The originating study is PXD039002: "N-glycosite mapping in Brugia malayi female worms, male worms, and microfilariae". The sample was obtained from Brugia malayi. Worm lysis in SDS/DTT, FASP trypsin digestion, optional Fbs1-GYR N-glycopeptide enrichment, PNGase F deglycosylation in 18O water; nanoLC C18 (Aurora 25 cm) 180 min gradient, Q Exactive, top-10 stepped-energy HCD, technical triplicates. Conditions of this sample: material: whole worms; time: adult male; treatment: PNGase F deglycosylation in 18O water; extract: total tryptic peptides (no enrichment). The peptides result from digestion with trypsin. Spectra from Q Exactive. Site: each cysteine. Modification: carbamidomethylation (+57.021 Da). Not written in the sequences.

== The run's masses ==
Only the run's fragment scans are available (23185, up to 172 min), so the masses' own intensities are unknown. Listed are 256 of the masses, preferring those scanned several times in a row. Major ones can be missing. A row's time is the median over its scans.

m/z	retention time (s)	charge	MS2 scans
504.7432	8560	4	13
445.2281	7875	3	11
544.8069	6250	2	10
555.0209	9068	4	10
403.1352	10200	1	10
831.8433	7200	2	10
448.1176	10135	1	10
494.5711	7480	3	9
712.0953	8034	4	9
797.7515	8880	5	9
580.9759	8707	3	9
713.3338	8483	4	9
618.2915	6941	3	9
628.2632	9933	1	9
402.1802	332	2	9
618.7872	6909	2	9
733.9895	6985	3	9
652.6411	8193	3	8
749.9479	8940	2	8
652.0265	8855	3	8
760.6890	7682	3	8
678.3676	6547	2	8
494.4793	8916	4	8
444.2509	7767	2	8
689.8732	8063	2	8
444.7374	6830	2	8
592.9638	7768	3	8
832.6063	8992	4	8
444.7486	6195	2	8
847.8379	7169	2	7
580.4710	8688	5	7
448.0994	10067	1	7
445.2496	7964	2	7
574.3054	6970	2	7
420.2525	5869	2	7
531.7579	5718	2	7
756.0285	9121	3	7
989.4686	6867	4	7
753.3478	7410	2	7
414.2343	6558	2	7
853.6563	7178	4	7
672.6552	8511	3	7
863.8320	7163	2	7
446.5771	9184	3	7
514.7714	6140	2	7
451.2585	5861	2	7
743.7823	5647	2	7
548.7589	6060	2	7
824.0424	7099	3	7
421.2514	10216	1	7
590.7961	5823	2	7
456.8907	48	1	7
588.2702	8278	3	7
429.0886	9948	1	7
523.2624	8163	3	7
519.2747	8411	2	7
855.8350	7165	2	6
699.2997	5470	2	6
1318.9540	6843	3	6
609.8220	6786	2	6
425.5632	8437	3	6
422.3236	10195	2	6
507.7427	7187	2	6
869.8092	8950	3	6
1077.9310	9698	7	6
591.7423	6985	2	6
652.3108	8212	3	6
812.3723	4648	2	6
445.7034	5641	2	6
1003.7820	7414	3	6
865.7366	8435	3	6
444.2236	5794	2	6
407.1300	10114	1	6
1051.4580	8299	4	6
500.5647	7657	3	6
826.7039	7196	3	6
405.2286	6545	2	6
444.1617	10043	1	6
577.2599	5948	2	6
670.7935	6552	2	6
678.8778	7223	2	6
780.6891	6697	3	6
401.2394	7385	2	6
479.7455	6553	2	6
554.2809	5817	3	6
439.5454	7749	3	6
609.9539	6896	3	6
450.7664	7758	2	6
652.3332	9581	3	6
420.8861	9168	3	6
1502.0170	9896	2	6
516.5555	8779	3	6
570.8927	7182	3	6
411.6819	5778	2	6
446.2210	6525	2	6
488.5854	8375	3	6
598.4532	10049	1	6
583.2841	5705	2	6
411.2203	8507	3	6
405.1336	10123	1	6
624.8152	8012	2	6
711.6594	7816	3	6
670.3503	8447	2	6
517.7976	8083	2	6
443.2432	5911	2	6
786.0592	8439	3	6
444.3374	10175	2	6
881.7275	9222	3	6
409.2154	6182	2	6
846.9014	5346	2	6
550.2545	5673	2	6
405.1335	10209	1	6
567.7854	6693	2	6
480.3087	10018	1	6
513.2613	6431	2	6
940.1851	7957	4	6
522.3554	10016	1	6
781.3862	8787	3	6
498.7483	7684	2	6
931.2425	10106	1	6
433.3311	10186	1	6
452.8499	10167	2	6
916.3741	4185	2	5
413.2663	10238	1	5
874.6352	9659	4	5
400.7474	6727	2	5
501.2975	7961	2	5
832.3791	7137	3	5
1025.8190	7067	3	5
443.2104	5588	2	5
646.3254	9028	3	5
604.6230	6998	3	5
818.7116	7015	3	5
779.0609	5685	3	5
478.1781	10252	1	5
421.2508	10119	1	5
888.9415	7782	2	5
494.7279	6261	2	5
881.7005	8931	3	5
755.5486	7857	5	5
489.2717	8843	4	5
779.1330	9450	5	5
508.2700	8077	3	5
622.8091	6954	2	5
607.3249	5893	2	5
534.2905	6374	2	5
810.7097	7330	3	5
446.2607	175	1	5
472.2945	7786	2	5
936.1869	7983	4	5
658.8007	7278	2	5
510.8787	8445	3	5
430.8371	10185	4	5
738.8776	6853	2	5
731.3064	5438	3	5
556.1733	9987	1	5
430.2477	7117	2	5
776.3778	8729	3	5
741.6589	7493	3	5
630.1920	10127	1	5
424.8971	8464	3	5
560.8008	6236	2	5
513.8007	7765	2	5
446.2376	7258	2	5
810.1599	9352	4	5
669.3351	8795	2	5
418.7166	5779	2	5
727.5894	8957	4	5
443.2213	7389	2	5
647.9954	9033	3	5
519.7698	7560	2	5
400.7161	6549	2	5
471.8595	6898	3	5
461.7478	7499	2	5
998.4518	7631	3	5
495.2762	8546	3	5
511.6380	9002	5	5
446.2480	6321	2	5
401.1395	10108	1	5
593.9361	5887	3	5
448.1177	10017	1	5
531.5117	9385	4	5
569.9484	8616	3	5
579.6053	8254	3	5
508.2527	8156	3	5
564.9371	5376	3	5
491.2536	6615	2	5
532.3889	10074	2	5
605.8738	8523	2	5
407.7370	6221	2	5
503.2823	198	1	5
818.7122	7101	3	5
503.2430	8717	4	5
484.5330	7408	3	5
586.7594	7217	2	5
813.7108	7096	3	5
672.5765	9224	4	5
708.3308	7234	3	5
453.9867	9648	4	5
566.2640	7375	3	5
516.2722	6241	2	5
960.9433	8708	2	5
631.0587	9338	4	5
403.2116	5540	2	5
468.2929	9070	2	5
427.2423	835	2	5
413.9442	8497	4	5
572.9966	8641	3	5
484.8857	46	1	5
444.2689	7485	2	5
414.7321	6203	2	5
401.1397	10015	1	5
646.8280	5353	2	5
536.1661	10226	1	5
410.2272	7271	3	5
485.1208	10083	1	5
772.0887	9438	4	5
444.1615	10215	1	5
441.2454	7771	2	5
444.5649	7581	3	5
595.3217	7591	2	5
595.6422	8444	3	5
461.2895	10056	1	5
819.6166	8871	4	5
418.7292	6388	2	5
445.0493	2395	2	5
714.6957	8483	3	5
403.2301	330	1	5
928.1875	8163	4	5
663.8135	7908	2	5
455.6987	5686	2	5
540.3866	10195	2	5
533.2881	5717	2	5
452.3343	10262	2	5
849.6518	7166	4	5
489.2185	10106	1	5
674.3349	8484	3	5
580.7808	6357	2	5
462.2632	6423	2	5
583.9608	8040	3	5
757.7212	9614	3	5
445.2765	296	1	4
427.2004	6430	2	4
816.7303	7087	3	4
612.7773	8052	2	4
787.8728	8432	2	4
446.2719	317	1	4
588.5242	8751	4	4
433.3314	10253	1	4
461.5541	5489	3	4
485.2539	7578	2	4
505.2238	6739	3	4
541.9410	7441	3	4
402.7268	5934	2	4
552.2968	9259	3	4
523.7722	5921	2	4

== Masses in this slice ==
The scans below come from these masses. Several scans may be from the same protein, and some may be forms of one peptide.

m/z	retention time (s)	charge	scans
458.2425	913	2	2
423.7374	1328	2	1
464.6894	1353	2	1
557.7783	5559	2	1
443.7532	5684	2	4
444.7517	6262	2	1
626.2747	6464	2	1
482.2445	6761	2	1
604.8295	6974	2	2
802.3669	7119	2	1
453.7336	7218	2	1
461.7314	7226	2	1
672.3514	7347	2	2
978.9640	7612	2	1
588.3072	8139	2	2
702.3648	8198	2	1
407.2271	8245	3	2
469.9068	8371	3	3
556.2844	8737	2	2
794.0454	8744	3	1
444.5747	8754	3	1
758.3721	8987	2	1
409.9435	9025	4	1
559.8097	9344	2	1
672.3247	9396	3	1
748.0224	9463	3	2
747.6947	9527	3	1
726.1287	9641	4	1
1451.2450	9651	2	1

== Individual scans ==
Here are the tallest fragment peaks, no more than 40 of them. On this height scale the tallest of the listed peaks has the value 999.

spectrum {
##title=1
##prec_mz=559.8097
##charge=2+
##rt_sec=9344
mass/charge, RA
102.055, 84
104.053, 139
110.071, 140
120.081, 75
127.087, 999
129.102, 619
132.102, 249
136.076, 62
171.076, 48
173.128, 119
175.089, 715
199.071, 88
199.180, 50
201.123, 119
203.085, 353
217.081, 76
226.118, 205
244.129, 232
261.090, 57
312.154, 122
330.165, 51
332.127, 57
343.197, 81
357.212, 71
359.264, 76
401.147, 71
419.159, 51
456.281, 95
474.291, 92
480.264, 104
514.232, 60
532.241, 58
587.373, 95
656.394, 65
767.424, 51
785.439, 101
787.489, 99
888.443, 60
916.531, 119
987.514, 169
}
Proposed sequence: AMESLIDKVL
Conf.: very high
Other candidates: none
From: Transaldolase (bma-tald-1, A0A0K0IZT0)
Peaks accounted for: a2 = 175.09, b2 = 203.09, y1 = 132.10, internal DK = 244.13, b9 = 987.51, imm(M) = 104.05, internal ESL-H2O = 312.15, internal SL = 201.12, internal SL-CO = 173.13, y8 = 916.53, y7 = 787.49, y4-H2O = 456.28, y5 = 587.37, y4 = 474.29, internal ES-H2O = 199.07, imm(E) = 102.06, internal DKV = 343.20, y3 = 359.26, internal ES = 217.08, b4-H2O = 401.15, internal IDK = 357.21, b5-H2O = 514.23, b8 = 888.44, b5 = 532.24, internal ME = 261.09, b3 = 332.13, b4 = 419.16, internal ESL = 330.17

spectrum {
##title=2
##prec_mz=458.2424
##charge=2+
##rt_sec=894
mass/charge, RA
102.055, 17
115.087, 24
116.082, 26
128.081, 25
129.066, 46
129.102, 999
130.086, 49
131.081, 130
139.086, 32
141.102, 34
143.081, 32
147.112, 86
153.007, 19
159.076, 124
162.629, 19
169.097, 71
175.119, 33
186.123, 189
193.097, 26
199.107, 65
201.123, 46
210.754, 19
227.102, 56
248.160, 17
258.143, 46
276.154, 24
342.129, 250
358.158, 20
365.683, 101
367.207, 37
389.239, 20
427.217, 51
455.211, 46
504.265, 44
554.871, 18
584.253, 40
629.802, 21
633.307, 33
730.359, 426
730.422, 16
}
Proposed sequence: GKPEDLEK
Conf.: very high
Other candidates: none
From: Heat shock protein 60 (bma-hsp-60, A0A0K0JMP9)
Peaks accounted for: y1-H2O = 129.10, y6 = 730.36, internal PED = 342.13, b2 = 186.12, y6++ = 365.68, y1 = 147.11, b2-NH3 = 169.10, y1-NH3 = 130.09, y2-H2O = 258.14, internal PEDL = 455.21, y4 = 504.27, internal PEDLE = 584.25, y5 = 633.31, y2 = 276.15, y3 = 389.24, internal EDL = 358.16, imm(E) = 102.06

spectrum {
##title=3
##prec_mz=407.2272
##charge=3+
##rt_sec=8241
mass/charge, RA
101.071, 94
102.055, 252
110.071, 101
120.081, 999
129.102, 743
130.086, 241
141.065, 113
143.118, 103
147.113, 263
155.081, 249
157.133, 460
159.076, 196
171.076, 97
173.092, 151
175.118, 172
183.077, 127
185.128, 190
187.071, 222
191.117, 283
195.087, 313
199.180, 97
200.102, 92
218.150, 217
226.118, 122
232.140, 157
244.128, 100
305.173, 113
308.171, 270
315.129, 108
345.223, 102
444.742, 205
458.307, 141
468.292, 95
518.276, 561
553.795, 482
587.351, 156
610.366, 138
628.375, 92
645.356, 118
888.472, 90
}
Proposed sequence: LAFDKDAQIAK
Conf.: very high
Other candidates: none
From: Transaldolase (bma-tald-1, A0A0K0IZT0)
Peaks accounted for: imm(F) = 120.08, y1-H2O = 129.10, y9++ = 518.28, y10++ = 553.80, a2 = 157.13, y1 = 147.11, y1-NH3 = 130.09, internal DA = 187.07, y2 = 218.15, y8++ = 444.74, internal DA-CO = 159.08, b2 = 185.13, y6 = 645.36, internal DAQ = 315.13, internal DK = 244.13, imm(Q) = 101.07, internal AQ = 200.10, y8 = 888.47

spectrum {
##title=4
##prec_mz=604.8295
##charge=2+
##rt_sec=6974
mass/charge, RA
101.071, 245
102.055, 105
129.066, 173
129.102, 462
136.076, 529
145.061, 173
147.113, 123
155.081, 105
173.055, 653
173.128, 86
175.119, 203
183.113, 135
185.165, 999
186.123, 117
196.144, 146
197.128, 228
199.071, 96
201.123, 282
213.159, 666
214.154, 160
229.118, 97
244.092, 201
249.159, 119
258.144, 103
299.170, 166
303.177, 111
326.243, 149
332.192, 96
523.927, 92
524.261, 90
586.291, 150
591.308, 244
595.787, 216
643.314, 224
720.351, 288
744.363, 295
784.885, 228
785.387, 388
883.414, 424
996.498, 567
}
Proposed sequence: VILYEGTTGQK
Conf.: very high
Other candidates: none
From: Actin-interacting protein 1 (Bm13695, A0A0K0IYL8)
Peaks accounted for: a2 = 185.17, b2 = 213.16, y9 = 996.50, imm(Y) = 136.08, y1-H2O = 129.10, y8 = 883.41, y7 = 720.35, imm(Q) = 101.07, y6 = 591.31, b3 = 326.24, y1 = 147.11, imm(E) = 102.06, y2-NH3 = 258.14, y3 = 332.19

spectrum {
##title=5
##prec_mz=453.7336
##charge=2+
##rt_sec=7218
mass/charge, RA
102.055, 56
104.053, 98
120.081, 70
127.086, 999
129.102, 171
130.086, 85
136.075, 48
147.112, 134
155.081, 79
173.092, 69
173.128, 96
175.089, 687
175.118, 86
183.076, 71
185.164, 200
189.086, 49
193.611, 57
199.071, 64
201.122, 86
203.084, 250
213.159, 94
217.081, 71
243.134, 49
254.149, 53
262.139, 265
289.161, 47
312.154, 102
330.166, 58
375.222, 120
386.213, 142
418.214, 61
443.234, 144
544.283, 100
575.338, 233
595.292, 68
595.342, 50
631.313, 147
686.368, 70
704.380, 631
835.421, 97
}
Against scan 1, the neutral mass is about 212.15 Da lighter. Shared peaks include that scan's b2. Shifted by that mass: scan 1's y3 to 147.11 (y1 here), y4 to 262.14 (y2 here), y5 to 375.22 (y3 here), y7 to 575.34 (y5 here), y8 to 704.38 (y6 here).
Proposed sequence: AMESLIDK
Conf.: very high
Other candidates: none
From: Transaldolase (bma-tald-1, A0A0K0IZT0)
Peaks accounted for: a2 = 175.09, y6 = 704.38, y2 = 262.14, b2 = 203.08, y5 = 575.34, y1-H2O = 129.10, y1 = 147.11, y3 = 375.22, internal ESL-H2O = 312.15, imm(M) = 104.05, y7 = 835.42, internal SL-CO = 173.13, internal SL = 201.12, y1-NH3 = 130.09, internal ES = 217.08, y6-H2O = 686.37, internal ES-H2O = 199.07, y7++ = 418.21, internal ESL = 330.17, imm(E) = 102.06, internal ES-CO = 189.09
Further peaks fit a co-eluting peptide: VLEATVISTGPGGR/3 at m/z 452.92, with y1 = 175.12, b2 = 213.16, y3 = 289.16, y4 = 386.21, y5 = 443.23, y6 = 544.28, y7 = 631.31

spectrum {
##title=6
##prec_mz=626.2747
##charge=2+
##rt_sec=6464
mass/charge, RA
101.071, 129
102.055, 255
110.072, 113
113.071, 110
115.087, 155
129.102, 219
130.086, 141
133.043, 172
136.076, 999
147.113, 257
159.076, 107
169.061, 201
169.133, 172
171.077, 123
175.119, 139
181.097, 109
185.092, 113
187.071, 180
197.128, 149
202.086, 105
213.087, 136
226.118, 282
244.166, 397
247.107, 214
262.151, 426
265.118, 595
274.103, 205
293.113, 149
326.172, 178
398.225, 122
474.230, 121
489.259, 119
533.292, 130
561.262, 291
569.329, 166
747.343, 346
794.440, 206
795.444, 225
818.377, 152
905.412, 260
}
Proposed sequence: VSCSAWSPDSR
Conf.: very high
Other candidates: none
From: Actin-interacting protein 1 (Bm13695, A0A0K0IYL8)
Peaks accounted for: y2 = 262.15, y6 = 747.34, y5 = 561.26, y8 = 905.41, imm(C(cam)) = 133.04, y7 = 818.38, y1 = 175.12, y4 = 474.23

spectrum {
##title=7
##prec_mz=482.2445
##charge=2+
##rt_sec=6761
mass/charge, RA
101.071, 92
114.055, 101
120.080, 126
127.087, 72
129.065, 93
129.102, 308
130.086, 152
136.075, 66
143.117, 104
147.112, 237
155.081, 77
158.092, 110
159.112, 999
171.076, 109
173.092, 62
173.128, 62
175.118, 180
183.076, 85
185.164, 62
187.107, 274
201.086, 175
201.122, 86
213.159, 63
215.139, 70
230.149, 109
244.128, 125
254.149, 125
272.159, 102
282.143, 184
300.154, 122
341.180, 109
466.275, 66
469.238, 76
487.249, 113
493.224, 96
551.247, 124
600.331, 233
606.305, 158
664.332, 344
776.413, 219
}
Proposed sequence: [+42.0106]-ASVLEQM[+15.9949]K
Conf.: very high
Other candidates: none
From: Transaldolase (bma-tald-1, A0A0K0IZT0)
Peaks accounted for: y5 = 664.33, y1-H2O = 129.10, y1 = 147.11, y5-CH4SO = 600.33, b3-H2O = 282.14, b2 = 201.09, y1-NH3 = 130.09, y4 = 551.25, b3 = 300.15, y4-CH4SO = 487.25, y2-CH4SO = 230.15, a3 = 272.16, b1 = 114.06, imm(Q) = 101.07, b2-H2O = 183.08, a2 = 173.09

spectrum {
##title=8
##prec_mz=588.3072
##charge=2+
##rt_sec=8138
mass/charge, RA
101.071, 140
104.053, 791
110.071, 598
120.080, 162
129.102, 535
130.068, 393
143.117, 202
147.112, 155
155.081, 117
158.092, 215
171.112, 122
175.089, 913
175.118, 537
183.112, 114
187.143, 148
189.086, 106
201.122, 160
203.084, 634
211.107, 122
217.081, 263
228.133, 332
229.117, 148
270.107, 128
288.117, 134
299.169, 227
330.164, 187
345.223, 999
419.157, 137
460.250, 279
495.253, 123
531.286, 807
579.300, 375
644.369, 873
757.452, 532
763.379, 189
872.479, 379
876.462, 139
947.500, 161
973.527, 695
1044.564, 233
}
Proposed sequence: MATDLLADGIR
Conf.: very high
Other candidates: none
From: Transaldolase (bma-tald-1, A0A0K0IZT0)
Peaks accounted for: y3 = 345.22, a2 = 175.09, y6 = 644.37, y5 = 531.29, imm(M) = 104.05, y9 = 973.53, b2 = 203.08, y1 = 175.12, y7 = 757.45, y8 = 872.48, p-H2O++ = 579.30, y4 = 460.25, internal TD = 217.08, y10 = 1044.56, y1-NH3 = 158.09, internal GI-CO = 143.12, internal TDL = 330.16, internal DL-CO = 201.12, internal DL = 229.12, b4 = 419.16, internal ATD = 288.12, internal ATD-H2O = 270.11, internal GI = 171.11, internal TD-CO = 189.09

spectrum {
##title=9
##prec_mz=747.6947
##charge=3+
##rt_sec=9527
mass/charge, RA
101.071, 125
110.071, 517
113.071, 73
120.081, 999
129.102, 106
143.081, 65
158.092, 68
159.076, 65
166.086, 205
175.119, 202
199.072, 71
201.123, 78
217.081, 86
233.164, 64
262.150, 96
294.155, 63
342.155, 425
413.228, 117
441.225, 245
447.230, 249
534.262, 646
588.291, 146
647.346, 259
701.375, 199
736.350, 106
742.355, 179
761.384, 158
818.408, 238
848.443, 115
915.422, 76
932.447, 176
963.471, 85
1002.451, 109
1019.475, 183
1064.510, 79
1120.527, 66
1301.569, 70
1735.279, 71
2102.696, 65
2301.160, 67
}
Proposed sequence: FGHVFLFDTGTSNGNLSGQSR
Conf.: very high
Other candidates: none
From: Actin-interacting protein 1 (Bm13695, A0A0K0IYL8)
Peaks accounted for: imm(F) = 120.08, y5 = 534.26, imm(H) = 110.07, b3 = 342.16, y6 = 647.35, y4 = 447.23, b4 = 441.23, y8 = 818.41, y1 = 175.12, b6 = 701.38, y10 = 1019.48, y9 = 932.45, y7 = 761.38, b5 = 588.29, imm(Q) = 101.07, a4 = 413.23, b7 = 848.44, y10-NH3 = 1002.45, y2 = 262.15, internal DT = 217.08, b8 = 963.47, b9 = 1064.51, internal LS = 201.12, y9-NH3 = 915.42, internal DT-H2O = 199.07, y1-NH3 = 158.09, y11 = 1120.53, internal TG = 159.08, internal GHV = 294.16

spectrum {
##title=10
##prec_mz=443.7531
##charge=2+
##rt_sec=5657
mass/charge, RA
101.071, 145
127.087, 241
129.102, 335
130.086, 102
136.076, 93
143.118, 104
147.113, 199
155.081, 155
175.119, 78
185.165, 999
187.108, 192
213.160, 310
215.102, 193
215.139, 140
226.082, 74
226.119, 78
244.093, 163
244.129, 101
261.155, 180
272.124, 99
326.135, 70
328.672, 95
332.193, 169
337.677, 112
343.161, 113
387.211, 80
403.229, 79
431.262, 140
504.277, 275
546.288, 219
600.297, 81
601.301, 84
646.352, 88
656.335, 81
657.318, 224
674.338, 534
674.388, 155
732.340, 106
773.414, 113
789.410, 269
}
Proposed sequence: LVQDVANK
Conf.: very high
Other candidates: none
From: Heat shock protein 60 (bma-hsp-60, A0A0K0JMP9)
Peaks accounted for: a2 = 185.17, y1-H2O = 129.10, b2 = 213.16, y6-NH3 = 657.32, y5 = 546.29, y1 = 147.11, internal DV = 215.10, internal DV-CO = 187.11, y2 = 261.16, y3 = 332.19, internal QD = 244.09, imm(Q) = 101.07, y4 = 431.26, y7 = 773.41, internal VQD = 343.16, y6++ = 337.68, y1-NH3 = 130.09, y2-NH3 = 244.13, y6-H2O++ = 328.67, y6-H2O = 656.34, y7++ = 387.21

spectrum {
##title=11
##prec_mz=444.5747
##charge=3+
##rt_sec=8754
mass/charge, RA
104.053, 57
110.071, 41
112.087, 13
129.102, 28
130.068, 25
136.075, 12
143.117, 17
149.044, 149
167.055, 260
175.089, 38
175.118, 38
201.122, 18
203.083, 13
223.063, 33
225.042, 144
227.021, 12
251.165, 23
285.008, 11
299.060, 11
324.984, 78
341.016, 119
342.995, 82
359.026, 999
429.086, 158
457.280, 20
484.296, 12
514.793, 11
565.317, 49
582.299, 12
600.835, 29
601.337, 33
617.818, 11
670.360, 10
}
Proposed sequence: MATDLLADGIRR
Conf.: high
Other candidates: none
From: Transaldolase (bma-tald-1, A0A0K0IZT0)
Peaks accounted for: imm(M) = 104.05, y10++ = 565.32, a2 = 175.09, y1 = 175.12, y11++ isotope = 601.34, y11++ = 600.84, y4++ = 251.17, y8++ = 457.28, b2 = 203.08, imm(R-NH3) = 112.09, y4-NH3 = 484.30, y9++ = 514.79, y6-NH3 = 670.36

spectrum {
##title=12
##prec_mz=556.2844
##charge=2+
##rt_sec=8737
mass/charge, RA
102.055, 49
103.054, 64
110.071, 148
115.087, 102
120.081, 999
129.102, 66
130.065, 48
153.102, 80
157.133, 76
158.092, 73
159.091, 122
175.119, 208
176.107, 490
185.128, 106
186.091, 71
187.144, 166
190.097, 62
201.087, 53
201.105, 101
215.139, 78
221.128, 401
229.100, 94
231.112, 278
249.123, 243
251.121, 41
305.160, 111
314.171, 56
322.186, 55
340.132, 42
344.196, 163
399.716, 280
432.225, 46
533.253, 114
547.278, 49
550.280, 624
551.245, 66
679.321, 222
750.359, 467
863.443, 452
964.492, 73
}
Proposed sequence: FTLAEPMFR
Conf.: very high
Other candidates: none
From: Transaldolase (bma-tald-1, A0A0K0IZT0)
Peaks accounted for: imm(F) = 120.08, y4 = 550.28, y6 = 750.36, y7 = 863.44, a2 = 221.13, b2-H2O = 231.11, b2 = 249.12, y5 = 679.32, y1 = 175.12, internal TL-CO = 187.14, b3-H2O = 344.20, y4-NH3 = 533.25, y2-NH3 = 305.16, internal LA = 185.13, internal PM-CO = 201.11, internal PM = 229.10, internal TL = 215.14, internal LA-CO = 157.13, y1-NH3 = 158.09, y8 = 964.49, internal LAE = 314.17, y2 = 322.19, internal AE = 201.09, imm(E) = 102.06, p-H2O++ = 547.28, y7++ = 432.23

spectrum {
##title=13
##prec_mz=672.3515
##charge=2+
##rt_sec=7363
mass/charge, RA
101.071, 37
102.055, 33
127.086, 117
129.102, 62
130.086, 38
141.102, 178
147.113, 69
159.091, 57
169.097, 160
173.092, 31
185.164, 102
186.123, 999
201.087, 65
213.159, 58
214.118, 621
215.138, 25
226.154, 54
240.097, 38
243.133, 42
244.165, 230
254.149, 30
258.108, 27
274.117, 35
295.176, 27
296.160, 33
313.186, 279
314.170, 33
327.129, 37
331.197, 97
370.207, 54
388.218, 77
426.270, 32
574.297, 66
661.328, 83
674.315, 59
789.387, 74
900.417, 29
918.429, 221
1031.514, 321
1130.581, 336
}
Proposed sequence: NVVIEQSWGSPK
Conf.: very high
Other candidates: none
From: Heat shock protein 60 (bma-hsp-60, A0A0K0JMP9)
Peaks accounted for: a2 = 186.12, b2 = 214.12, y10 = 1130.58, y9 = 1031.51, b3 = 313.19, y2 = 244.17, y8 = 918.43, internal VI-CO = 185.16, y3 = 331.20, y6 = 661.33, y4 = 388.22, y7 = 789.39, y1 = 147.11, y5 = 574.30, y1-H2O = 129.10, internal VI = 213.16, imm(W) = 159.09, y4-H2O = 370.21, y2-H2O = 226.15, internal IE = 243.13, y1-NH3 = 130.09, internal EQ-H2O = 240.10, imm(Q) = 101.07, internal SW = 274.12, y3-NH3 = 314.17, b3-NH3 = 296.16, imm(E) = 102.06, b4 = 426.27, y8-H2O = 900.42, internal EQ = 258.11, b3-H2O = 295.18, internal IE-CO = 215.14

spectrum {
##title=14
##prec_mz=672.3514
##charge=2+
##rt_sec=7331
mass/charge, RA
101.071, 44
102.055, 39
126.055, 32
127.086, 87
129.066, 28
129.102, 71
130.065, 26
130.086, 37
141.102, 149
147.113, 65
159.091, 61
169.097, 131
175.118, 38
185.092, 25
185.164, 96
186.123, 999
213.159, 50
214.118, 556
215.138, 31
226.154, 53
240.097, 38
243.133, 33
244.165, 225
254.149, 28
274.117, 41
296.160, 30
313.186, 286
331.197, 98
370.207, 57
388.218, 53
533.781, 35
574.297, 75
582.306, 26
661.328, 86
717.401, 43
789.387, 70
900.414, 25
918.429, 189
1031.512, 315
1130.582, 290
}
Same precursor as scan 13. Shared peaks include scan 13's y3, y4, y5, y6, y7, y8, y9 and y10.
Proposed sequence: NVVIEQSWGSPK
Conf.: very high
Other candidates: none
From: Heat shock protein 60 (bma-hsp-60, A0A0K0JMP9)
Peaks accounted for: a2 = 186.12, b2 = 214.12, y9 = 1031.51, y10 = 1130.58, b3 = 313.19, y2 = 244.17, y8 = 918.43, y3 = 331.20, internal VI-CO = 185.16, y6 = 661.33, y5 = 574.30, y1-H2O = 129.10, y7 = 789.39, y1 = 147.11, imm(W) = 159.09, y4-H2O = 370.21, y2-H2O = 226.15, y4 = 388.22, internal VI = 213.16, imm(Q) = 101.07, internal SW = 274.12, imm(E) = 102.06, y1-NH3 = 130.09, internal IE = 243.13, internal IE-CO = 215.14, b3-NH3 = 296.16, y8-H2O = 900.41, internal SP = 185.09

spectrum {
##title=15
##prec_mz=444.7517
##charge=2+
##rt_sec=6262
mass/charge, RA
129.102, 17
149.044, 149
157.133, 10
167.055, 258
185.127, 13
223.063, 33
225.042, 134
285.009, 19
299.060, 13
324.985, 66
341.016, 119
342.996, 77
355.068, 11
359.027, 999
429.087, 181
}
Proposed sequence: IAVVACQK
Conf.: low
Other candidates: none
From: Actin-interacting protein 1 (Bm13695, A0A0K0IYL8), if the peptide is right
Peaks accounted for: y1-H2O = 129.10, b2 = 185.13, a2 = 157.13

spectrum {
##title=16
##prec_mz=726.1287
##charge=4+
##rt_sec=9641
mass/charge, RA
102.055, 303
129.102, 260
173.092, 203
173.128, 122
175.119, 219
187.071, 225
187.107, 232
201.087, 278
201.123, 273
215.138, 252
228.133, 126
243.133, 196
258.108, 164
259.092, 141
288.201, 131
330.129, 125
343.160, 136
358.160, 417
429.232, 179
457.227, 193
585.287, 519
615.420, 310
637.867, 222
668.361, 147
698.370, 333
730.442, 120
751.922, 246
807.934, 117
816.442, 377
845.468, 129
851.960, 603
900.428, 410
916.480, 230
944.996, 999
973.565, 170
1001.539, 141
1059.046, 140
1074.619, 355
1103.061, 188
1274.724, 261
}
Proposed sequence: IEDVQISDLGEAEEVSITKDDTLILR
Conf.: very high
Other candidates: none
From: Heat shock protein 60 (bma-hsp-60, A0A0K0JMP9)
Peaks accounted for: y17++ = 945.00, y15++ = 851.96, b5 = 585.29, b3 = 358.16, b8 = 900.43, y14++ = 816.44, y9 = 1074.62, b6 = 698.37, y5 = 615.42, imm(E) = 102.06, internal EA = 201.09, internal IS = 201.12, y11 = 1274.72, a2 = 215.14, y13++ = 751.92, internal VS = 187.11, y16++ = 916.48, internal GE = 187.07, y11++ = 637.87, y1 = 175.12, internal EA-CO = 173.09, b2 = 243.13, b4 = 457.23, a4 = 429.23, y8 = 973.57, internal GEA = 258.11, y18++ = 1001.54, internal EE = 259.09, y19++ = 1059.05, internal DVQ = 343.16, y2 = 288.20, y7 = 845.47, internal VQ = 228.13, internal EAE = 330.13, internal IS-CO = 173.13, y6 = 730.44, y14-NH3++ = 807.93

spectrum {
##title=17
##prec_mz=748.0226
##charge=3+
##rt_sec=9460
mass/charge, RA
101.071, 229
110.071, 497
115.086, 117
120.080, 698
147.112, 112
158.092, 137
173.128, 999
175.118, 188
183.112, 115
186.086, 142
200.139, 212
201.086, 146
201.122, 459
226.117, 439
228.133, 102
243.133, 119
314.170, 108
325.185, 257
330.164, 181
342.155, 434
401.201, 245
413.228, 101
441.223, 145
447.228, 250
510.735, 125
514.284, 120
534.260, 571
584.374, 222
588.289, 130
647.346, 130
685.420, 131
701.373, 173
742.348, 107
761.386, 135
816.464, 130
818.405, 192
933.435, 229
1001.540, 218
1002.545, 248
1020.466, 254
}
Compared with scan 9, this peptide measures about 0.98 Da heavier. The peaks in common include that scan's b5, b6, y1, y4, y5, y6, y7 and y8. Shifted by that mass: scan 9's y9 to 933.44, y10 to 1020.47.
Proposed sequence: FGHVFLFDTGTSN[+0.9840]GNLSGQSR
Conf.: very high
Other candidates: none
From: Actin-interacting protein 1 (Bm13695, A0A0K0IYL8)
Peaks accounted for: internal LS-CO = 173.13, imm(F) = 120.08, y5 = 534.26, imm(H) = 110.07, internal LS = 201.12, b3 = 342.16, y10 = 1020.47, y4 = 447.23, y9 = 933.44, imm(Q) = 101.07, internal NL-CO = 200.14, y8 = 818.41, y1 = 175.12, b6 = 701.37, b4 = 441.22, internal GQ = 186.09, y1-NH3 = 158.09, y7 = 761.39, y6 = 647.35, b5 = 588.29, y10++ = 510.74, internal LS-H2O = 183.11, p-NH3+++ = 742.35, internal NL = 228.13, a4 = 413.23

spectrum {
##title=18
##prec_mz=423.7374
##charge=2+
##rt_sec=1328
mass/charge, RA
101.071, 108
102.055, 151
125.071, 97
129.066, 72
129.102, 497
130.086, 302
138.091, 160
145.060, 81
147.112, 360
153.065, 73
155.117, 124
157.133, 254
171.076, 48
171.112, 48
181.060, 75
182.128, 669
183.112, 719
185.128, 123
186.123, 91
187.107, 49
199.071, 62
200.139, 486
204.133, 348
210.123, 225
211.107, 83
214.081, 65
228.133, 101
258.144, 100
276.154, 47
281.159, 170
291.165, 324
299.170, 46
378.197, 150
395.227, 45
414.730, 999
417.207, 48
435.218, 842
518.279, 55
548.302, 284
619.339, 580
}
Proposed sequence: QVALGSSGK
Conf.: very high
Other candidates: none
From: Actin-interacting protein 1 (Bm13695, A0A0K0IYL8)
Peaks accounted for: p-H2O++ = 414.73, y5 = 435.22, y7 = 619.34, y1-H2O = 129.10, a2 = 200.14, y1 = 147.11, y2 = 204.13, y3 = 291.17, y1-NH3 = 130.09, y6 = 548.30, internal AL-CO = 157.13, b2-H2O = 210.12, b3-H2O = 281.16, y4 = 378.20, internal AL = 185.13, a1 = 101.07, b2 = 228.13, internal LGS = 258.14, y2-H2O = 186.12, b2-NH3 = 211.11, internal GS = 145.06, y2-NH3 = 187.11, internal VA = 171.11, y5-H2O = 417.21, b3 = 299.17, b4-NH3 = 395.23

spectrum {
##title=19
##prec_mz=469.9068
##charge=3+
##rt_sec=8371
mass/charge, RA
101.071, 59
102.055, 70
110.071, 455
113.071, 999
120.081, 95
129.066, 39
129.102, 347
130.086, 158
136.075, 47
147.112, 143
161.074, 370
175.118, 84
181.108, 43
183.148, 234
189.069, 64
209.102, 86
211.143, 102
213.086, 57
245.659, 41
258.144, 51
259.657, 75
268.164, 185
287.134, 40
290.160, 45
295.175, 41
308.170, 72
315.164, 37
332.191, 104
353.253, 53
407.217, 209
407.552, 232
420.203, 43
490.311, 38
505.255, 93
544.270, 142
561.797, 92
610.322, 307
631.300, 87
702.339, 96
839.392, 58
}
Proposed sequence: GMPLGLHASPDGQK
Conf.: very high
Other candidates: none
From: Actin-interacting protein 1 (Bm13695, A0A0K0IYL8)
Peaks accounted for: imm(H) = 110.07, a2 = 161.07, y1-H2O = 129.10, y12++ = 610.32, internal PL-CO = 183.15, y12+++ isotope = 407.55, y12+++ = 407.22, internal PLG = 268.16, y1-NH3 = 130.09, y1 = 147.11, y5 = 544.27, y3 = 332.19, internal PL = 211.14, y7 = 702.34, y10++ = 505.26, y11++ = 561.80, y6 = 631.30, internal HA = 209.10, internal GLH = 308.17, b2 = 189.07, imm(Q) = 101.07, y8 = 839.39, internal PD = 213.09, y2-NH3 = 258.14, y8++ = 420.20, internal HA-CO = 181.11, y3-NH3 = 315.16

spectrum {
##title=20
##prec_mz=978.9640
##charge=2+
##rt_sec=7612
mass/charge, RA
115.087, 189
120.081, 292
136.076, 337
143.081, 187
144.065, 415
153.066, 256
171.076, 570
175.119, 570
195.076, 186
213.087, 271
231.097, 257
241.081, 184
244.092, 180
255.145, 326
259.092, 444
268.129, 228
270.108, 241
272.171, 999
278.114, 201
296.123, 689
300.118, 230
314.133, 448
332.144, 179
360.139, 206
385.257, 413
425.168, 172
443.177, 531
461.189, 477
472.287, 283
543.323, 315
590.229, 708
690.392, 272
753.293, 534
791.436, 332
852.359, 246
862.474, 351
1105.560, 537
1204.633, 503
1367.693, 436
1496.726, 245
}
Proposed sequence: [+42.0106]-TSTEEYVQDATFASLPR
Conf.: very high
Other candidates: none
From: Actin-interacting protein 1 (Bm13695, A0A0K0IYL8)
Peaks accounted for: y2 = 272.17, b5 = 590.23, y1 = 175.12, y10 = 1105.56, b6 = 753.29, b4-H2O = 443.18, y11 = 1204.63, b4 = 461.19, b3-H2O = 314.13, internal EE = 259.09, y12 = 1367.69, b1 = 144.07, y3 = 385.26, y8 = 862.47, imm(Y) = 136.08, y7 = 791.44, y2-NH3 = 255.15, y5 = 543.32, imm(F) = 120.08, y4 = 472.29, y6 = 690.39, b2-H2O = 213.09, b2 = 231.10, b7 = 852.36, y13 = 1496.73, internal TEE = 360.14, internal EE-H2O = 241.08, internal QD = 244.09, b3 = 332.14

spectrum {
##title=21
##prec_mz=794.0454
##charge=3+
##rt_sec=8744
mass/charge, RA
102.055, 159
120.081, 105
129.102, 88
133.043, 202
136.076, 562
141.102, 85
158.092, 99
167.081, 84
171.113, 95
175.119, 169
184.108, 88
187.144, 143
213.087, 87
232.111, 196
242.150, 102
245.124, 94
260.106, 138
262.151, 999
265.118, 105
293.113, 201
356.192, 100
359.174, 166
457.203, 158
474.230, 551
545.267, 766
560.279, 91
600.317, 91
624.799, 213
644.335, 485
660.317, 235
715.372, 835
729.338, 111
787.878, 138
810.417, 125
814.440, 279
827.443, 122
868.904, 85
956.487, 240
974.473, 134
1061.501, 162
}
Proposed sequence: QMVLQNIEYEASCVAVAPDSR
Conf.: very high
Other candidates: none
From: Actin-interacting protein 1 (Bm13695, A0A0K0IYL8)
Peaks accounted for: y2 = 262.15, y7 = 715.37, y5 = 545.27, imm(Y) = 136.08, y4 = 474.23, y6 = 644.34, y8 = 814.44, b8 = 956.49, imm(C(cam)) = 133.04, internal EY = 293.11, a2 = 232.11, y1 = 175.12, b3 = 359.17, y10 = 1061.50, imm(E) = 102.06, y4-NH3 = 457.20, b2 = 260.11, y9 = 974.47, b7-NH3 = 810.42, b7 = 827.44, internal EY-CO = 265.12, internal LQ = 242.15, internal LQN = 356.19, y1-NH3 = 158.09, internal VA = 171.11, y2-NH3 = 245.12, b5 = 600.32, internal PD = 213.09

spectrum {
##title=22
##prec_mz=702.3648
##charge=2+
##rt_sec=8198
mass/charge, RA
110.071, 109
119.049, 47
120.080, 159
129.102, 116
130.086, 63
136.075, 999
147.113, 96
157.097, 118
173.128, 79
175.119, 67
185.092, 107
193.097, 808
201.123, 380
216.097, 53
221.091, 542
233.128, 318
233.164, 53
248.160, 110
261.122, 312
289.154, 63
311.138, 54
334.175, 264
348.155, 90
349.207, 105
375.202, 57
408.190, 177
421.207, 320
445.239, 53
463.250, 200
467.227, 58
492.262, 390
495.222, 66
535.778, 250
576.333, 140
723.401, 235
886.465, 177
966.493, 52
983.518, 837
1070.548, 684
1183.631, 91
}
Proposed sequence: GYISPYFINTTK
Conf.: very high
Other candidates: none
From: Heat shock protein 60 (bma-hsp-60, A0A0K0JMP9)
Peaks accounted for: imm(Y) = 136.08, y8 = 983.52, a2 = 193.10, y9 = 1070.55, b2 = 221.09, y8++ = 492.26, internal IS = 201.12, b4 = 421.21, internal PY-CO = 233.13, internal PY = 261.12, b3 = 334.18, y9++ = 535.78, y6 = 723.40, y4 = 463.25, y7 = 886.47, internal PYF = 408.19, imm(F) = 120.08, y5 = 576.33, internal SP-CO = 157.10, y1-H2O = 129.10, y2 = 248.16, internal SP = 185.09, y3 = 349.21, y1 = 147.11, y10 = 1183.63, internal SPY = 348.16, internal IS-CO = 173.13, internal SPYF = 495.22, y1-NH3 = 130.09, internal FIN = 375.20, internal YF = 311.14, internal NT = 216.10, y4-H2O = 445.24, y8-NH3 = 966.49

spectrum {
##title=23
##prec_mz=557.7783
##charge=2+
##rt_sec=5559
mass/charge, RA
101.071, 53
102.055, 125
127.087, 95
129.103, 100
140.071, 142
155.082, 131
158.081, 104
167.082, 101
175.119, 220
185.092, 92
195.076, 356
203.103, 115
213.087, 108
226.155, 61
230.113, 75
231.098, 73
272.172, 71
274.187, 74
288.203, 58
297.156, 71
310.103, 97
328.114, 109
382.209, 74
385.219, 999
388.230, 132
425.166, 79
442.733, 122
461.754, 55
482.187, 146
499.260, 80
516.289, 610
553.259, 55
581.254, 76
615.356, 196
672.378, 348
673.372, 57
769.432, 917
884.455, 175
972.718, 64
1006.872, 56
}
Proposed sequence: ETDPGVQNVR
Conf.: very high
Other candidates: none
From: Transaldolase (bma-tald-1, A0A0K0IZT0)
Peaks accounted for: y7++ = 385.22, y7 = 769.43, y4 = 516.29, y6 = 672.38, y1 = 175.12, y5 = 615.36, y8 = 884.46, b5-H2O = 482.19, y3 = 388.23, internal PG = 155.08, a1 = 102.06, y8++ = 442.73, a2 = 203.10, b3-H2O = 328.11, b2-H2O = 213.09, internal PG-CO = 127.09, y4-NH3 = 499.26, b4-H2O = 425.17, b6-H2O = 581.25, y2 = 274.19, internal PGVQ = 382.21, b2 = 231.10, imm(Q) = 101.07

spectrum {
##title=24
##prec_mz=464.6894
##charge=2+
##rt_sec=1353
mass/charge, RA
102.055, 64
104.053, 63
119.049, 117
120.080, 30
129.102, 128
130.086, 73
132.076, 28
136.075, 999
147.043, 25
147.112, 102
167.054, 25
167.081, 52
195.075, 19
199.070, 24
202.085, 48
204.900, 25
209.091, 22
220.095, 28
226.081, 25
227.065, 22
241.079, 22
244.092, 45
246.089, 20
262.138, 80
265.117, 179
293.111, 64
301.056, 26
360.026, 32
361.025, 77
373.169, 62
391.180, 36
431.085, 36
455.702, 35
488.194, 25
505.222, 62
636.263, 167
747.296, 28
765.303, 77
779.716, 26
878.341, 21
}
Proposed sequence: YEMNEDK
Conf.: very high
Other candidates: none
From: Transaldolase (bma-tald-1, A0A0K0IZT0)
Peaks accounted for: imm(Y) = 136.08, a2 = 265.12, y5 = 636.26, y1-H2O = 129.10, y1 = 147.11, y2 = 262.14, y6 = 765.30, y1-NH3 = 130.09, b2 = 293.11, imm(E) = 102.06, imm(M) = 104.05, y3-H2O = 373.17, y4 = 505.22, internal NE = 244.09, y3 = 391.18, y6-H2O = 747.30, internal NE-H2O = 226.08, y4-NH3 = 488.19, internal MN = 246.09

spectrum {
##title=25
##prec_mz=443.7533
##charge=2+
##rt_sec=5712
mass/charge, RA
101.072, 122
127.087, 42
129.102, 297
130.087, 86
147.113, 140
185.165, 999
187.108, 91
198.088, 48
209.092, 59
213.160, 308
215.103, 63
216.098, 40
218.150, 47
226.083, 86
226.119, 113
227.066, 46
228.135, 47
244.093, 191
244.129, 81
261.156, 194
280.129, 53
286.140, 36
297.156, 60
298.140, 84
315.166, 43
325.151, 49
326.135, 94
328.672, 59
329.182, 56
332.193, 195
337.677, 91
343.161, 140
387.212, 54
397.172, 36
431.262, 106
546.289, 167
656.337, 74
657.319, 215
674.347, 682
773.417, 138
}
Same precursor as scan 10. Recurring here: that scan's y1, y2, y3, y4, y5, y6++, y7 and y7++.
Proposed sequence: LVQDVANK
Conf.: very high
Other candidates: none
From: Heat shock protein 60 (bma-hsp-60, A0A0K0JMP9)
Peaks accounted for: a2 = 185.17, y6 = 674.35, b2 = 213.16, y1-H2O = 129.10, y6-NH3 = 657.32, y3 = 332.19, y2 = 261.16, internal QD = 244.09, y5 = 546.29, y1 = 147.11, internal VQD = 343.16, y7 = 773.42, imm(Q) = 101.07, y4 = 431.26, internal DV-CO = 187.11, y6++ = 337.68, y1-NH3 = 130.09, y2-NH3 = 244.13, y6-H2O = 656.34, internal DV = 215.10, y6-H2O++ = 328.67, y7++ = 387.21, internal VQ = 228.14, y3-NH3 = 315.17, internal QD-CO = 216.10, internal DVA = 286.14

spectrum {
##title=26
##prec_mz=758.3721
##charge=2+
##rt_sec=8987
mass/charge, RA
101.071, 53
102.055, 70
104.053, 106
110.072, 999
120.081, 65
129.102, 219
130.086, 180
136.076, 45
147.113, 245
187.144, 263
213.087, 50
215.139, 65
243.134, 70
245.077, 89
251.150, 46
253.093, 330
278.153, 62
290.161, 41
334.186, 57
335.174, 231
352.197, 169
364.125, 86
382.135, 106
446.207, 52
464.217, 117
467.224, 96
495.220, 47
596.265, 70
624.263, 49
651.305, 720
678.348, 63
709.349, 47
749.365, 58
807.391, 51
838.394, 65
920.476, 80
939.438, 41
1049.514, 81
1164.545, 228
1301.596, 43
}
Proposed sequence: TLHDELETIEGMK
Conf.: very high
Other candidates: none
From: Heat shock protein 60 (bma-hsp-60, A0A0K0JMP9)
Peaks accounted for: imm(H) = 110.07, y11++ = 651.31, internal HD = 253.09, a2 = 187.14, y1 = 147.11, y3 = 335.17, y10 = 1164.55, y1-H2O = 129.10, y1-NH3 = 130.09, b3 = 352.20, y4 = 464.22, imm(M) = 104.05, internal HDE = 382.14, b4 = 467.22, internal DE = 245.08, internal HDE-H2O = 364.13, y9 = 1049.51, y8 = 920.48, imm(E) = 102.06, internal EL = 243.13, b5 = 596.27, b2 = 215.14, b7 = 838.39, y6 = 678.35, y2 = 278.15, p-H2O++ = 749.37, b3-H2O = 334.19, y4-H2O = 446.21, y7 = 807.39, internal LHDE = 495.22, b6 = 709.35, internal LH = 251.15, y11 = 1301.60, b8 = 939.44

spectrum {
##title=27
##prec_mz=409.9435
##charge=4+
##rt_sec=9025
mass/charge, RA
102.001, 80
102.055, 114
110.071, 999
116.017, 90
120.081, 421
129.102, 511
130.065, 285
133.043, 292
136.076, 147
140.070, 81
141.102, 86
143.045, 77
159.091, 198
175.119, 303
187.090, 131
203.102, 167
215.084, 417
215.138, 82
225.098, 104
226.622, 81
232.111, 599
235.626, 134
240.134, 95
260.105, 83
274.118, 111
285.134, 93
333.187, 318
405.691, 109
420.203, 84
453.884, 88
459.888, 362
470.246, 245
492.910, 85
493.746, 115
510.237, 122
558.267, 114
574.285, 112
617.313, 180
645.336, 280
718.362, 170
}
Proposed sequence: CVTEKDWTFHSAR
Conf.: very high
Other candidates: none
From: Actin-interacting protein 1 (Bm13695, A0A0K0IYL8)
Peaks accounted for: imm(H) = 110.07, a2 = 232.11, imm(F) = 120.08, y11+++ = 459.89, y3 = 333.19, y1 = 175.12, a1 = 133.04, y4 = 470.25, imm(W) = 159.09, y5 = 617.31, y6 = 718.36, y4++ = 235.63, y8++ = 510.24, imm(E) = 102.06, y9++ = 574.29, p-NH3++++ = 405.69, internal HS = 225.10, internal FH = 285.13, y12+++ = 492.91, b2 = 260.11, y4-H2O++ = 226.62

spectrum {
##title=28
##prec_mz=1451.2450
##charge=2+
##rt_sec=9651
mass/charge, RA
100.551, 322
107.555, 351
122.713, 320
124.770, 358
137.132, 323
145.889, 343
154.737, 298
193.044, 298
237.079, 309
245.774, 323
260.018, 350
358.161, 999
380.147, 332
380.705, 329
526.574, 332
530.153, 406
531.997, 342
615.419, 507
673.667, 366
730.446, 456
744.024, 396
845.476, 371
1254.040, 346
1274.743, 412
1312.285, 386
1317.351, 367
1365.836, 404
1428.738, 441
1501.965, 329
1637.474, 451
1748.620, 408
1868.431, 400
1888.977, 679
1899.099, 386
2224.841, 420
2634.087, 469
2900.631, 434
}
The same neutral mass as scan 16, at another charge and at about the same time. Recurring here: that scan's b3, y5, y6, y7 and y11.
Proposed sequence: IEDVQISDLGEAEEVSITKDDTLILR
Conf.: low
Other candidates: none
From: Heat shock protein 60 (bma-hsp-60, A0A0K0JMP9), if the peptide is right
Peaks accounted for: b3 = 358.16, y17 = 1888.98, y5 = 615.42, y6 = 730.45, y11 = 1274.74, y7 = 845.48

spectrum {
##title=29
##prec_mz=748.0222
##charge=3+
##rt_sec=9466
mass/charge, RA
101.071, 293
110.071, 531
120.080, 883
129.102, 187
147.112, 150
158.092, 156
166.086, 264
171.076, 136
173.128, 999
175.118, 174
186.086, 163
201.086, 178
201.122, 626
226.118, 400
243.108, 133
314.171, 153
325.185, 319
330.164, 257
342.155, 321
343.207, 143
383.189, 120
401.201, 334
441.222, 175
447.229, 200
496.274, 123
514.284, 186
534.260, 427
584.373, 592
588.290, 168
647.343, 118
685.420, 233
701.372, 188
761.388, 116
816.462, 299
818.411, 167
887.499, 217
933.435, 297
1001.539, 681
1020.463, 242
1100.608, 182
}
The same precursor as scan 17 and at about the same time. The peaks in common include that scan's y1, y4, y5, y6, y7, y8, y9 and y10.
Proposed sequence: FGHVFLFDTGTSN[+0.9840]GNLSGQSR
Conf.: very high
Other candidates: none
From: Actin-interacting protein 1 (Bm13695, A0A0K0IYL8)
Peaks accounted for: imm(F) = 120.08, imm(H) = 110.07, y5 = 534.26, b3 = 342.16, y9 = 933.44, imm(Q) = 101.07, y10 = 1020.46, y4 = 447.23, b6 = 701.37, b4 = 441.22, y1 = 175.12, b5 = 588.29, y8 = 818.41, y1-NH3 = 158.09, y6 = 647.34, y7 = 761.39

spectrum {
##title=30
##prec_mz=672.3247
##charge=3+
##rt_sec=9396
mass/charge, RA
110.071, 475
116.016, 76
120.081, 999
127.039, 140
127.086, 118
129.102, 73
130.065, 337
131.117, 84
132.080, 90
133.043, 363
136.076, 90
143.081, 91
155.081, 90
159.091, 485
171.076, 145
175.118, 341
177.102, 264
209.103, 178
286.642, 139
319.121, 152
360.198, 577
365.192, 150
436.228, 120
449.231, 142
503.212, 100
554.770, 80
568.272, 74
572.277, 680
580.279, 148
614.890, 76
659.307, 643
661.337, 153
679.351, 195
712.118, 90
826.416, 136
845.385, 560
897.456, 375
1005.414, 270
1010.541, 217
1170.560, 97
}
Proposed sequence: GVAHAGSVFALCWSPDGQR
Conf.: very high
Other candidates: none
From: Actin-interacting protein 1 (Bm13695, A0A0K0IYL8)
Peaks accounted for: imm(F) = 120.08, y5 = 572.28, y6 = 659.31, y3 = 360.20, y7 = 845.39, imm(W) = 159.09, imm(H) = 110.07, b10 = 897.46, imm(C(cam)) = 133.04, y1 = 175.12, y8 = 1005.41, b11 = 1010.54, b8 = 679.35, internal AH = 209.10, b8-H2O = 661.34, b4 = 365.19, b7 = 580.28, b10++ = 449.23, y5++ = 286.64, b9 = 826.42, b5 = 436.23, y8++ = 503.21, b12 = 1170.56, a2 = 129.10

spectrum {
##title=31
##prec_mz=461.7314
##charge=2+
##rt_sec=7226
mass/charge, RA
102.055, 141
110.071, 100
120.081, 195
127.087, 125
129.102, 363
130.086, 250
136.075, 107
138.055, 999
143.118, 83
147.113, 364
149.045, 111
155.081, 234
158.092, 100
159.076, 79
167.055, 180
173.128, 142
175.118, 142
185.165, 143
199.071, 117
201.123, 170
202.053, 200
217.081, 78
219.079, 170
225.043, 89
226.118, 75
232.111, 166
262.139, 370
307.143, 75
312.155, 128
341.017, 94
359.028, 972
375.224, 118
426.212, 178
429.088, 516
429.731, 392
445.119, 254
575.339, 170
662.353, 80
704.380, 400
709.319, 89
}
Relative to scan 5, the neutral mass is about 16.00 Da heavier. Shared peaks include scan 5's y1, y2, y3, y5 and y6. Moved by the same mass, divided by the ion's charge: scan 5's b2 to 219.08, y7++ to 426.21.
Proposed sequence: AM[+15.9949]ESLIDK
Conf.: very high
Other candidates: none
From: Transaldolase (bma-tald-1, A0A0K0IZT0)
Peaks accounted for: y6 = 704.38, p-CH4SO++ = 429.73, y2 = 262.14, y1 = 147.11, y1-H2O = 129.10, y1-NH3 = 130.09, b2-CH4SO = 155.08, y7++ = 426.21, b2 = 219.08, y5 = 575.34, imm(E) = 102.06, y3 = 375.22

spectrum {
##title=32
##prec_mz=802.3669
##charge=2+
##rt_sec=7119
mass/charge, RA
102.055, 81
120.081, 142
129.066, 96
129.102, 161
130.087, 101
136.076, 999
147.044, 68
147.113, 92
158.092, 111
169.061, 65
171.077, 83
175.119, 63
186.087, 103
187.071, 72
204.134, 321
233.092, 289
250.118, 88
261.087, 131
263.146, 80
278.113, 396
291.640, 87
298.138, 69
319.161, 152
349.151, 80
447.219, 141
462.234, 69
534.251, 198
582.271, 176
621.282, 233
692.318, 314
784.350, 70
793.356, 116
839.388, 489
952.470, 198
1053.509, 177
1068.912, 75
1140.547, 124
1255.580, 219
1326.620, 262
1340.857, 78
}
Proposed sequence: YNADSTLFASSGADGK
Conf.: very high
Other candidates: none
From: Actin-interacting protein 1 (Bm13695, A0A0K0IYL8)
Peaks accounted for: imm(Y) = 136.08, y9 = 839.39, b2 = 278.11, y2 = 204.13, y8 = 692.32, y14 = 1326.62, y7 = 621.28, y13 = 1255.58, y10 = 952.47, y6 = 534.25, y1-H2O = 129.10, y3 = 319.16, imm(F) = 120.08, y5 = 447.22, b2-NH3 = 261.09, y12 = 1140.55, p-H2O++ = 793.36, internal NA-CO = 158.09, internal NA = 186.09, y1-NH3 = 130.09, internal GA = 129.07, y1 = 147.11, a2 = 250.12, b3 = 349.15, internal AD = 187.07

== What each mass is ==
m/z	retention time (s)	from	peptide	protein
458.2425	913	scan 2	GKPEDLEK	bma-hsp-60
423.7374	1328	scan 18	QVALGSSGK	Actin-interacting protein 1 (A0A0K0IYL8)
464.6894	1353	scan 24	YEMNEDK	bma-tald-1
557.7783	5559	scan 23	ETDPGVQNVR	bma-tald-1
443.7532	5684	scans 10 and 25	LVQDVANK	bma-hsp-60
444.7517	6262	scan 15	IAVVACQK (uncertain)	Actin-interacting protein 1 (A0A0K0IYL8), if the peptide is right
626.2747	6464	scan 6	VSCSAWSPDSR	Actin-interacting protein 1 (A0A0K0IYL8)
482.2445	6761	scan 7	[+42.0106]-ASVLEQM[+15.9949]K	bma-tald-1
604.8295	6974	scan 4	VILYEGTTGQK	Actin-interacting protein 1 (A0A0K0IYL8)
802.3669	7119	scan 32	YNADSTLFASSGADGK	Actin-interacting protein 1 (A0A0K0IYL8)
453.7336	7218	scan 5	AMESLIDK	bma-tald-1
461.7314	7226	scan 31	AM[+15.9949]ESLIDK	bma-tald-1
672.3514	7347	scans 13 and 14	NVVIEQSWGSPK	bma-hsp-60
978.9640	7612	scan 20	[+42.0106]-TSTEEYVQDATFASLPR	Actin-interacting protein 1 (A0A0K0IYL8)
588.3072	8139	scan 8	MATDLLADGIR	bma-tald-1
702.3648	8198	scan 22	GYISPYFINTTK	bma-hsp-60
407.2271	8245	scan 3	LAFDKDAQIAK	bma-tald-1
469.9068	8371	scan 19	GMPLGLHASPDGQK	Actin-interacting protein 1 (A0A0K0IYL8)
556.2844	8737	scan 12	FTLAEPMFR	bma-tald-1
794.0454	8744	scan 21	QMVLQNIEYEASCVAVAPDSR	Actin-interacting protein 1 (A0A0K0IYL8)
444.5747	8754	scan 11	MATDLLADGIRR	bma-tald-1
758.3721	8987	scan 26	TLHDELETIEGMK	bma-hsp-60
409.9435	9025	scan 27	CVTEKDWTFHSAR	Actin-interacting protein 1 (A0A0K0IYL8)
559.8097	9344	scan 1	AMESLIDKVL	bma-tald-1
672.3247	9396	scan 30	GVAHAGSVFALCWSPDGQR	Actin-interacting protein 1 (A0A0K0IYL8)
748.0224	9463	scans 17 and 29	FGHVFLFDTGTSN[+0.9840]GNLSGQSR	Actin-interacting protein 1 (A0A0K0IYL8)
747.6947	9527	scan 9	FGHVFLFDTGTSNGNLSGQSR	Actin-interacting protein 1 (A0A0K0IYL8)
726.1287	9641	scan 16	IEDVQISDLGEAEEVSITKDDTLILR	bma-hsp-60
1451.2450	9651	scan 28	IEDVQISDLGEAEEVSITKDDTLILR (uncertain)	bma-hsp-60, if the peptide is right

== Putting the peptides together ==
- Scans 1, 3, 5, 7, 8, 11, 12, 23, 24 and 31: 9 peptides of Transaldolase (bma-tald-1, A0A0K0IZT0). These scans cover residues 2-9, 103-113, 201-210, 279-306 and 313-322 of its 322 residues.
- Scans 2, 10, 13, 14, 16, 22, 25 and 26: 6 peptides of Heat shock protein 60 (bma-hsp-60, A0A0K0JMP9). These scans cover residues 59-70, 95-102, 204-216, 220-231, 332-357 and 360-367 of its 574 residues. Scan 28 may belong here too.
- Scans 4, 6, 9, 17, 18, 19, 20, 21, 27, 29, 30 and 32: 10 peptides of Actin-interacting protein 1 (Bm13695, A0A0K0IYL8). These scans cover residues 2-18, 22-35, 131-151, 201-227, 238-256, 418-426, 444-464 and 529-552 of its 614 residues. Scan 15 may belong here too.